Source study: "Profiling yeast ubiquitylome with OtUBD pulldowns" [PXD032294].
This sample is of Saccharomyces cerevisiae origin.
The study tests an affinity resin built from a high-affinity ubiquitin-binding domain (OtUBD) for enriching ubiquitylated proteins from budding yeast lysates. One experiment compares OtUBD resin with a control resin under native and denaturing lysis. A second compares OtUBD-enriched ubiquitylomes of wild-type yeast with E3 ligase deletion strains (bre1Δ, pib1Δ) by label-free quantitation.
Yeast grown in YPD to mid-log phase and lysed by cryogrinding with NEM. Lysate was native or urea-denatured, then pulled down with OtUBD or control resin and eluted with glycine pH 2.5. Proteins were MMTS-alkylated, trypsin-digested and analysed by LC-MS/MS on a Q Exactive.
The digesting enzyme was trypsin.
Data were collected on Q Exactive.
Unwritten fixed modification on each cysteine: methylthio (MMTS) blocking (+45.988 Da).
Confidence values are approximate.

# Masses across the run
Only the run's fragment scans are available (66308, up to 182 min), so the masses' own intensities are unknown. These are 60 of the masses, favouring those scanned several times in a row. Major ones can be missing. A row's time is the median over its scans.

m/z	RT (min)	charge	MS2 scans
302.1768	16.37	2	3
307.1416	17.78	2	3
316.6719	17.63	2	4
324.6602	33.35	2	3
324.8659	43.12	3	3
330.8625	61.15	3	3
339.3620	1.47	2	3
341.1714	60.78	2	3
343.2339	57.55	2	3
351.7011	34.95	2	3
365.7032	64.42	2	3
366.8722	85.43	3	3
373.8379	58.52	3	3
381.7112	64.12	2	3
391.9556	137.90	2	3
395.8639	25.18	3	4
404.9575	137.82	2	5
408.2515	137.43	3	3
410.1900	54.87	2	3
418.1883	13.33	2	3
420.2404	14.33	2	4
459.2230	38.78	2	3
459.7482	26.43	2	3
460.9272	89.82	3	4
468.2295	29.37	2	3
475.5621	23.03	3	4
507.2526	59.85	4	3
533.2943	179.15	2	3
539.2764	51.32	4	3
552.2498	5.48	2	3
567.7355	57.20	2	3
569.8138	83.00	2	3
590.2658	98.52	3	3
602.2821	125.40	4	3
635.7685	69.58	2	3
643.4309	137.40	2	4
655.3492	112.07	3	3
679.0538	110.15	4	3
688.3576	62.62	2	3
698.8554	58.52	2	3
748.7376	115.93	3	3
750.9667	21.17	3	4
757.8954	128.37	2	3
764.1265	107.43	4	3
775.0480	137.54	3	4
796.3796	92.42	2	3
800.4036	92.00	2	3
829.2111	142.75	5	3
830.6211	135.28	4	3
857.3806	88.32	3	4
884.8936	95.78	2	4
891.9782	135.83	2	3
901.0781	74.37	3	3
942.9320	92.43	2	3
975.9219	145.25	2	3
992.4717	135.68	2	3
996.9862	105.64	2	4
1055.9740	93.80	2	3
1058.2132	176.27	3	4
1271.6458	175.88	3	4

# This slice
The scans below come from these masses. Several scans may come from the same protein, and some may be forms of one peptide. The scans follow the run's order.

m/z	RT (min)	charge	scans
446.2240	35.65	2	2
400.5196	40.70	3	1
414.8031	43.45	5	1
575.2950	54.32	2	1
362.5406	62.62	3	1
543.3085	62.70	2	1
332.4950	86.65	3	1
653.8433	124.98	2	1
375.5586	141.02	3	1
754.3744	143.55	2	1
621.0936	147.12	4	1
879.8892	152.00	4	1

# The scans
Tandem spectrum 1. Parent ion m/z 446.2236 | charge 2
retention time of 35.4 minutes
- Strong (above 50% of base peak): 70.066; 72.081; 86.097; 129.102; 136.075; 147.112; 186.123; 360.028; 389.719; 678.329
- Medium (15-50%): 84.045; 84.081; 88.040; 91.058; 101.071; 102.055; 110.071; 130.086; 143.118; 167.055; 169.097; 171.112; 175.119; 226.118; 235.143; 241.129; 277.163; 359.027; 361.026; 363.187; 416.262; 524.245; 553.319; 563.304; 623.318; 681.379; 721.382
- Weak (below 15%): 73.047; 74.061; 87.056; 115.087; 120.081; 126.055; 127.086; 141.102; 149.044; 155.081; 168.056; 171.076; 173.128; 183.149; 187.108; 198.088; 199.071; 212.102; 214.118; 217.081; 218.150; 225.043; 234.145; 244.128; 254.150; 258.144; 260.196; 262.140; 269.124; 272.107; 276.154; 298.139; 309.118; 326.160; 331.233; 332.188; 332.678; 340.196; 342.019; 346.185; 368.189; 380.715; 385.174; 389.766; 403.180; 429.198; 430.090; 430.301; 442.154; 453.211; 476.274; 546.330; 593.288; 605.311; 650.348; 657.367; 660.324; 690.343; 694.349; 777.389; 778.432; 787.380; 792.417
Assignment: NVDSLSEK
Probability: 0.99
Source protein: 20S rRNA accumulation protein 4 (TSR4, P25040)
Annotation:
- imm. V, 72.081
- imm. E-H2O, 84.045
- imm. K-NH3, 84.081
- imm. L/I, 86.097
- a1, 87.056
- imm. D, 88.040
- imm. E, 102.055
- y1-H2O, 129.102
- y1-NH3, 130.086
- y1, 147.112
- a2, 186.123
- b2, 214.118
- y2-H2O, 258.144
- y2, 276.154
- y3, 363.187
- DSLS internal, 403.180
- y4, 476.274
- y5, 563.304
- y6-H2O, 660.324
- y6, 678.329
- y7, 777.389

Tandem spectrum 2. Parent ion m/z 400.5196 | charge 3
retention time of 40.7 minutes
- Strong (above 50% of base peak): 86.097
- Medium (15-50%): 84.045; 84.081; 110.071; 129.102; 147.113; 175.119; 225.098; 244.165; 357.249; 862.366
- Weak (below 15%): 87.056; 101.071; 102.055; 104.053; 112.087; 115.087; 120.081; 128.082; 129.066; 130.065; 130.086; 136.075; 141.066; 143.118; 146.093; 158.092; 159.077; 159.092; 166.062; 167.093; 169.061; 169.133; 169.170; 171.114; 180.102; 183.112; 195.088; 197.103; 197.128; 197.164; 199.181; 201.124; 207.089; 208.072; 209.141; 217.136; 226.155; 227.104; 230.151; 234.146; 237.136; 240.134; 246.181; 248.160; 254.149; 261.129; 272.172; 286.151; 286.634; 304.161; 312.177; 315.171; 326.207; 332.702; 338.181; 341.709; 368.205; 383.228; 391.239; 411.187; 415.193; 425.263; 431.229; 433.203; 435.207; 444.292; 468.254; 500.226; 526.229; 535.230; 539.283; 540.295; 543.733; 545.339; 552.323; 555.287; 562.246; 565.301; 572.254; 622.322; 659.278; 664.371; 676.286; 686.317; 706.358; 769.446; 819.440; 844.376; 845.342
Assignment: LSHWNEEER
Probability: 0.99
Source protein: tRNA (cytidine(32)/guanosine(34)-2'-O)-methyltransferase (TRM7, P38238)
Annotation:
- imm. E-H2O, 84.045
- imm. L/I, 86.097
- imm. N, 87.056
- imm. E, 102.055
- imm. H, 110.071
- imm. R-NH3, 112.087
- y1-NH3, 158.092
- imm. W, 159.092
- y1, 175.119
- b2-H2O, 183.112
- b2, 201.124
- y2-H2O, 286.151
- y2, 304.161
- b3, 338.181
- y3-H2O, 415.193
- y3, 433.203
- y8^2, 543.733
- y4, 562.246
- y5, 676.286
- y6-NH3, 845.342
- y6, 862.366

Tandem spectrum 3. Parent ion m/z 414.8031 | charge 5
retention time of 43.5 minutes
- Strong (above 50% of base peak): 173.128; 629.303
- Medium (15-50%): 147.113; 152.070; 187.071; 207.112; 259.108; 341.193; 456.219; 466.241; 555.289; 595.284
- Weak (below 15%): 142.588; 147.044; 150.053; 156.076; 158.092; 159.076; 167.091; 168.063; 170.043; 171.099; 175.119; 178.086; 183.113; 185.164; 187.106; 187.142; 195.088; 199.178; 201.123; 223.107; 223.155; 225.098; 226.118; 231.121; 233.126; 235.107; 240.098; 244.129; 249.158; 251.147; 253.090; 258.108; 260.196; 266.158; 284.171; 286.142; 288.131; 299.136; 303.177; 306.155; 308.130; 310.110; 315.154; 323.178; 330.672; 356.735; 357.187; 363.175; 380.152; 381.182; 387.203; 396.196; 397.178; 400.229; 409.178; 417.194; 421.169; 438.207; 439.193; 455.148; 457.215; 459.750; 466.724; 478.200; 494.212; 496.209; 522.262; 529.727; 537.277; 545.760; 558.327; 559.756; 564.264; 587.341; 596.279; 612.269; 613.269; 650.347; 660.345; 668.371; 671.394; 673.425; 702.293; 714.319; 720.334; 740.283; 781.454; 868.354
Assignment: not identified

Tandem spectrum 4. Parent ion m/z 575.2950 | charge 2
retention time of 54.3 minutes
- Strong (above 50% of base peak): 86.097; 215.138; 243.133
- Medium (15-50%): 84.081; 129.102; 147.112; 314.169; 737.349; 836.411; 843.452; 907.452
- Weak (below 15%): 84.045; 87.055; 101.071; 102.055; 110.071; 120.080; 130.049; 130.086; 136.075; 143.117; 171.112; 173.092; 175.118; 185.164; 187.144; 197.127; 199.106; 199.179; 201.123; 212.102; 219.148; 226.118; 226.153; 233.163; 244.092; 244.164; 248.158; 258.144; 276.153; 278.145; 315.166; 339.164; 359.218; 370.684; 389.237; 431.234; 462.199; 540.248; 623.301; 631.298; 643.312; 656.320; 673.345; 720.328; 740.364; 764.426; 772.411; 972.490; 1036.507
Assignment: LEAVNSM[Oxidation]IEK
Probability: 0.99
Source protein: 26S proteasome regulatory subunit RPN7 (RPN7, Q06103)
Annotation:
- imm. E-H2O, 84.045
- imm. K-NH3, 84.081
- imm. L/I, 86.097
- imm. N, 87.055
- imm. E, 102.055
- y1-H2O, 129.102
- y1-NH3, 130.086
- AV-CO internal, 143.117
- y1, 147.112
- AV internal, 171.112
- a2, 215.138
- b2, 243.133
- y2-H2O, 258.144
- y2, 276.153
- b3, 314.169
- y3, 389.237
- NSM[Oxidation]I internal, 462.199
- y5, 623.301
- y6-CH4SO, 673.345
- y6-NH3, 720.328
- y6, 737.349
- y7-CH4SO, 772.411
- y7, 836.411
- y8-CH4SO, 843.452
- y8, 907.452
- y9-CH4SO, 972.490
- y9, 1036.507

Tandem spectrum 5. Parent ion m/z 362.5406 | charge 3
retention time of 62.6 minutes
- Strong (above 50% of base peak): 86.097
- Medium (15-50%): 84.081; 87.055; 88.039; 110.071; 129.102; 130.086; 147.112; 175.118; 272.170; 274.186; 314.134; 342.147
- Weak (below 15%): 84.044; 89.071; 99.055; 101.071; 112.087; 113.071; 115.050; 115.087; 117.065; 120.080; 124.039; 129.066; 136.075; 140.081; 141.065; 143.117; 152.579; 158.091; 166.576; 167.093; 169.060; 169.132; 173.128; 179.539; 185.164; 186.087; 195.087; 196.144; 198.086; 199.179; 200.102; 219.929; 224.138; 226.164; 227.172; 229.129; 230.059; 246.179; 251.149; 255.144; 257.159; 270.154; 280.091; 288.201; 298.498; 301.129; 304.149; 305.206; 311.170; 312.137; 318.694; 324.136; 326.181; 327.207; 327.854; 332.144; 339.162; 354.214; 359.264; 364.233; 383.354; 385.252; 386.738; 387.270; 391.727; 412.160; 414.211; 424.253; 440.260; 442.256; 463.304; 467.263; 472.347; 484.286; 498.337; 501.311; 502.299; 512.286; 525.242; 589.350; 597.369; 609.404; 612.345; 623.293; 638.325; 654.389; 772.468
Assignment: NAQYHLLVK
Probability: 0.99
Source protein: 26S proteasome regulatory subunit RPN7 (RPN7, Q06103)
Annotation:
- imm. Q-NH3, 84.044
- imm. K-NH3, 84.081
- imm. L/I, 86.097
- a1, 87.055
- imm. Q, 101.071
- imm. H, 110.071
- y1-H2O, 129.102
- y1-NH3, 130.086
- imm. Y, 136.075
- y1, 147.112
- a2, 158.091
- b2-NH3, 169.060
- b2, 186.087
- y2, 246.179
- y5^2, 305.206
- y3, 359.264
- HLL internal, 364.233
- y6^2, 386.738
- YHL internal, 414.211
- y7-NH3^2, 442.256
- HLLV internal, 463.304
- y4, 472.347
- y5, 609.404
- y6, 772.468

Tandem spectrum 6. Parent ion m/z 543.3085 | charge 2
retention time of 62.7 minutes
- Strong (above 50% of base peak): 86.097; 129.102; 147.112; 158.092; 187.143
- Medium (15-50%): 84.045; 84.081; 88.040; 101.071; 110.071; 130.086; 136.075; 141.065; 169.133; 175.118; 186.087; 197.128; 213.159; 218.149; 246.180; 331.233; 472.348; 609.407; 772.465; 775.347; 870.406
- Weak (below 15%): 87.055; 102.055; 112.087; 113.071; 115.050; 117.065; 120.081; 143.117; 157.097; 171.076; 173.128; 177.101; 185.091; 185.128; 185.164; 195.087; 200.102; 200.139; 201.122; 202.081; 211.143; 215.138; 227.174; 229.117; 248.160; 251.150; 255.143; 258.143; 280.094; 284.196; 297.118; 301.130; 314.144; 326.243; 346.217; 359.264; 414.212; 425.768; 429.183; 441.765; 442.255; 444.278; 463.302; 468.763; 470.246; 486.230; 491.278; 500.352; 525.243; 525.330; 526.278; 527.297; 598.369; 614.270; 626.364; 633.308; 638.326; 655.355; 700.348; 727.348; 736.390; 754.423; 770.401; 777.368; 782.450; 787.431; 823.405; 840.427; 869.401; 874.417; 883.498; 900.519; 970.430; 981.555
Same neutral mass as scan 5, at another charge and at about the same time. The peaks in common include that scan's b2, y1, y2, y3, y4, y5 and y6.
Assignment: NAQYHLLVK
Probability: 0.99
Source protein: 26S proteasome regulatory subunit RPN7 (RPN7, Q06103)
Annotation:
- imm. Q-NH3, 84.045
- imm. K-NH3, 84.081
- imm. L/I, 86.097
- a1, 87.055
- imm. Q, 101.071
- imm. H, 110.071
- y1-H2O, 129.102
- y1-NH3, 130.086
- imm. Y, 136.075
- y1, 147.112
- a2, 158.092
- LV-CO internal, 185.164
- b2, 186.087
- AQ internal, 200.102
- LV internal, 213.159
- LL internal, 227.174
- y2, 246.180
- HL internal, 251.150
- b3-NH3, 297.118
- YH internal, 301.130
- b3, 314.144
- LLV internal, 326.243
- y3, 359.264
- YHL internal, 414.212
- y7-NH3^2, 442.255
- HLLV internal, 463.302
- y4, 472.348
- YHLL internal, 527.297
- y5, 609.407
- b5, 614.270
- b6, 727.348
- y6, 772.465
- b7-NH3, 823.405
- b7, 840.427
- y7-NH3, 883.498
- y7, 900.519

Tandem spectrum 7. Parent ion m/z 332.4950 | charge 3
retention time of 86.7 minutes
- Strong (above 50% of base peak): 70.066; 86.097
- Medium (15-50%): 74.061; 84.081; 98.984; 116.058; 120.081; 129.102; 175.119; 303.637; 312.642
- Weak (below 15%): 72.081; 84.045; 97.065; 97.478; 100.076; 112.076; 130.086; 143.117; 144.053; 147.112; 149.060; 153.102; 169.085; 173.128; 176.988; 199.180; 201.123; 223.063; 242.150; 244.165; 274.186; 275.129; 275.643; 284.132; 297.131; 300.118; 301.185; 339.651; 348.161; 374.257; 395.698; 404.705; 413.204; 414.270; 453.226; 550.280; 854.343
Assignment: no reliable match

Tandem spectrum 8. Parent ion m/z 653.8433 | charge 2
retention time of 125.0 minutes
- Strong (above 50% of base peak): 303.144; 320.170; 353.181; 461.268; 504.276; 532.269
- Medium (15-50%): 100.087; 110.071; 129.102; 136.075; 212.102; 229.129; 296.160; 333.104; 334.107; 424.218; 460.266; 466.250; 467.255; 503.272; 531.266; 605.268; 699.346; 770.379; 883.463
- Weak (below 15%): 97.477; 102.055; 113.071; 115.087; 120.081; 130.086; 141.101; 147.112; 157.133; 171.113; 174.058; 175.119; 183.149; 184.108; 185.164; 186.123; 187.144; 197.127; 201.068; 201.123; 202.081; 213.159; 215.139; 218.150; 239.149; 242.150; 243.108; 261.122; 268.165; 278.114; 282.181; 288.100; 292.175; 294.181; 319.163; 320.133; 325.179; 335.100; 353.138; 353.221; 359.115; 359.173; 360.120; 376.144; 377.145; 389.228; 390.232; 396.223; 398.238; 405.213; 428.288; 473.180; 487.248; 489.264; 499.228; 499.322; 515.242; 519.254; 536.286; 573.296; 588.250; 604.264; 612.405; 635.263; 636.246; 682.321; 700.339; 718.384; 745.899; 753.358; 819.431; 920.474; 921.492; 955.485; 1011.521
Assignment: [Gln->pyro-Glu]-QAIGAIAYNQFK
Probability: 0.99
Source protein: DNA-directed RNA polymerase III subunit RPC2 (RET1, P22276)
Annotation:
- imm. F, 120.081
- y1-H2O, 129.102
- y1-NH3, 130.086
- imm. Y, 136.075
- y1, 147.112
- AIG internal, 242.150
- a3, 268.165
- y2, 294.181
- b3, 296.160
- b4, 353.181
- a5, 396.223
- y3-NH3, 405.213
- b5, 424.218
- y4-NH3, 519.254
- y4, 536.286
- y5-NH3, 682.321
- y5, 699.346
- y6-NH3, 753.358
- y6, 770.379
- y7, 883.463
- y9, 1011.521

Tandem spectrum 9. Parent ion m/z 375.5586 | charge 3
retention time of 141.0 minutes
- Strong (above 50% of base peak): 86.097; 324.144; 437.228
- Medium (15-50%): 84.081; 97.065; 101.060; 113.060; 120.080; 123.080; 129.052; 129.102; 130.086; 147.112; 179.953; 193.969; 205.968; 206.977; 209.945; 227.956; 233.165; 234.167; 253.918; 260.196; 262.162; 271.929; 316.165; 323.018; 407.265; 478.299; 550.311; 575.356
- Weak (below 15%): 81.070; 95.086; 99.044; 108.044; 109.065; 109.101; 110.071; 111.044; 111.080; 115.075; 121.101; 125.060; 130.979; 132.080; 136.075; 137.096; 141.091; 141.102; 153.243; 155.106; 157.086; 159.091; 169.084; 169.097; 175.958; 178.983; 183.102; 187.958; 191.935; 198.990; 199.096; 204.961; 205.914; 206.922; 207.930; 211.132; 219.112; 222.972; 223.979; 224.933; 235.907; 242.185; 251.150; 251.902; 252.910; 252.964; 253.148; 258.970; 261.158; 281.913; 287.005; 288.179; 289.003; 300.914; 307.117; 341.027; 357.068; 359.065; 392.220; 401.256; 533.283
Assignment: WHLLPAFLK
Probability: 0.99
Source protein: DNA-directed RNA polymerase III subunit RPC2 (RET1, P22276)
Annotation:
- imm. K-NH3, 84.081
- imm. L/I, 86.097
- imm. H, 110.071
- imm. F, 120.080
- y1-H2O, 129.102
- y1-NH3, 130.086
- y1, 147.112
- imm. W, 159.091
- y2-H2O, 242.185
- y2, 260.196
- y5^2, 288.179
- PAF internal, 316.165
- b2, 324.144
- y3, 407.265
- b3, 437.228
- y4, 478.299
- b4, 550.311
- y5, 575.356

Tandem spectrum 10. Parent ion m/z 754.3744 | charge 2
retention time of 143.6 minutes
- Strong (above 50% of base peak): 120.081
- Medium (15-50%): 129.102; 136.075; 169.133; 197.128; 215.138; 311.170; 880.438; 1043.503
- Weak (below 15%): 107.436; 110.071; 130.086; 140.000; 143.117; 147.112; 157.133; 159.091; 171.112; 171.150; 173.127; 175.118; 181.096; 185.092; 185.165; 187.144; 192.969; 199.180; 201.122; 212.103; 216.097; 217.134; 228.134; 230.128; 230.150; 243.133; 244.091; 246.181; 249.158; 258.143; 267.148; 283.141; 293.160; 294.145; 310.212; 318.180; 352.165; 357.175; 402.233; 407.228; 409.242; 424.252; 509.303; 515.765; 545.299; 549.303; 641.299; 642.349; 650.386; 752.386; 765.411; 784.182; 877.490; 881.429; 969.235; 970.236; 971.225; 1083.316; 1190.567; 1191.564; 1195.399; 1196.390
Assignment: LGFFYN[Deamidated]DQLYVK
Probability: 0.99
Source protein: 26S proteasome regulatory subunit RPN7 (RPN7, Q06103)
Annotation:
- imm. F, 120.081
- y1-H2O, 129.102
- y1-NH3, 130.086
- imm. Y, 136.075
- a2, 143.117
- y1, 147.112
- b2, 171.112
- DQ-CO internal, 216.097
- DQ internal, 244.091
- y2, 246.181
- b3, 318.180
- GFF internal, 352.165
- DQL internal, 357.175
- y3, 409.242
- y5, 650.386
- y6, 765.411
- y7, 880.438
- y8, 1043.503
- y9, 1190.567
- y9 M+1, 1191.564

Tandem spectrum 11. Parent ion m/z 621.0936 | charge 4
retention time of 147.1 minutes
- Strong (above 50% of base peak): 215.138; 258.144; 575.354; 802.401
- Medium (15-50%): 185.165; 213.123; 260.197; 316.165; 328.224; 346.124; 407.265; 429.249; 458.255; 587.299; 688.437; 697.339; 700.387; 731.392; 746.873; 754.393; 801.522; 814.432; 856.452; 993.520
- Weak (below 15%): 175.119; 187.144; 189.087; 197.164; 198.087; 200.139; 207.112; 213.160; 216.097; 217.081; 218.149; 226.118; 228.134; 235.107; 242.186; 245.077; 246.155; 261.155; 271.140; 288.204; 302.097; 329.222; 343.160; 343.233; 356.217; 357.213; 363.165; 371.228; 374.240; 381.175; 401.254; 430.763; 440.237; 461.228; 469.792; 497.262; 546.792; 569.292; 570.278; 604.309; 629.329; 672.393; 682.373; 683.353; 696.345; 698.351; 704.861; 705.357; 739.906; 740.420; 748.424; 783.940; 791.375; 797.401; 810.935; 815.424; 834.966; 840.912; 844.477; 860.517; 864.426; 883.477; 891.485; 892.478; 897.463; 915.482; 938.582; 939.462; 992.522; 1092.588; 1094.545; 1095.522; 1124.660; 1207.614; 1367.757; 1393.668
Against scan 9, the neutral mass is about 1356.69 Da heavier. Shared peaks include scan 9's y2, y3 and y5.
Assignment: KLTDEINTAQDKWHLLPAFLK
Probability: 0.99
Source protein: DNA-directed RNA polymerase III subunit RPC2 (RET1, P22276)
Annotation:
- b2, 242.186
- y2, 260.197
- PAF internal, 316.165
- b3, 343.233
- TDE internal, 346.124
- y3, 407.265
- LPAF internal, 429.249
- b4, 458.255
- y8^2, 469.792
- b5-H2O, 569.292
- b5-NH3, 570.278
- y5, 575.354
- b5, 587.299
- a6, 672.393
- b6-H2O, 682.373
- b6-NH3, 683.353
- y6, 688.437
- b6, 700.387
- y12-NH3^2, 739.906
- y12^2, 748.424
- y13^2, 783.940
- b7-NH3, 797.401
- y7, 801.522
- b7, 814.432
- b14^2, 840.912
- y15^2, 891.485
- b15^2, 897.463
- b8, 915.482
- y8, 938.582
- b17-H2O^2, 993.520
- y9, 1124.660

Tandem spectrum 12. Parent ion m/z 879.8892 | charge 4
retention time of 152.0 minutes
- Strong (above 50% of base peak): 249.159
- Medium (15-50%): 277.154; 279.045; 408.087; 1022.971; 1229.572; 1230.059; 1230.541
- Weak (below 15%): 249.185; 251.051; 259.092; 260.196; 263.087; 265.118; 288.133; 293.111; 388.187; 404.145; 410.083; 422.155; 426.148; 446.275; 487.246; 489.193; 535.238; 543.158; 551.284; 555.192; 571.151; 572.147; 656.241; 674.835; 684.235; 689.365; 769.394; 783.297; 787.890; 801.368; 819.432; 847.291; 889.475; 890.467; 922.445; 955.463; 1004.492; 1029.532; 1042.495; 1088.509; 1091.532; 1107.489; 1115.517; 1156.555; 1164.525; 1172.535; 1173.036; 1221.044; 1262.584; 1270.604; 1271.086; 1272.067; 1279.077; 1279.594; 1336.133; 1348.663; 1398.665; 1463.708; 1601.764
Assignment: YLCEEYLVNNGQSDLEHDEKSDSLNEWIK
Probability: 0.90
Source protein: 26S proteasome regulatory subunit RPN7 (RPN7, Q06103)
Annotation:
- a2, 249.159
- CE-CO internal, 251.051
- EE internal, 259.092
- y2, 260.196
- LC internal, 263.087
- EY-CO internal, 265.118
- b2, 277.154
- CE internal, 279.045
- EY internal, 293.111
- EEY-H2O internal, 404.145
- CEE internal, 408.087
- EEY internal, 422.155
- b3, 426.148
- y3, 446.275
- EEYL internal, 535.238
- b4, 555.192
- CEEY internal, 571.151
- a5, 656.241
- y11^2, 674.835
- b5, 684.235
- y5, 689.365
- b6, 847.291
- y7, 889.475
- y8, 1004.492
- y17^2, 1022.971
- y9, 1091.532
- y19^2, 1115.517
- y20^2, 1172.535
- y20^2 M+1, 1173.036
- y21-NH3^2, 1221.044
- y21^2, 1229.572
- y22-NH3^2, 1270.604
- y22^2, 1279.077
- y11, 1348.663
- y12, 1463.708

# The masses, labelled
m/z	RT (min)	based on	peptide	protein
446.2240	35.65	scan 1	NVDSLSEK	TSR4
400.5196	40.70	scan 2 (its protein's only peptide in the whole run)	LSHWNEEER	TRM7 (rests on one peptide)
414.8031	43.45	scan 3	unassigned	-
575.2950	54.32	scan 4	LEAVNSM[Oxidation]IEK	RPN7
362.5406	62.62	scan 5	NAQYHLLVK	RPN7
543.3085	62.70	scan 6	NAQYHLLVK	RPN7
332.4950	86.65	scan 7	unassigned	-
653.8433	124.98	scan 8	[Gln->pyro-Glu]-QAIGAIAYNQFK	RET1
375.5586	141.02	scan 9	WHLLPAFLK	RET1
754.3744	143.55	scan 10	LGFFYN[Deamidated]DQLYVK	RPN7
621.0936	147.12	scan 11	KLTDEINTAQDKWHLLPAFLK	RET1
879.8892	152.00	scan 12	YLCEEYLVNNGQSDLEHDEKSDSLNEWIK	RPN7

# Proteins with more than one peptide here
- Scans 4, 5, 6, 10 and 12: 4 peptides of 26S proteasome regulatory subunit RPN7 (RPN7, Q06103). These scans cover residues 65-93, 177-188, 191-200 and 397-405 of its 429 residues.
- Scans 8, 9 and 11: 3 peptides of DNA-directed RNA polymerase III subunit RPC2 (RET1, P22276). These scans cover residues 33-53 and 708-719 of its 1149 residues.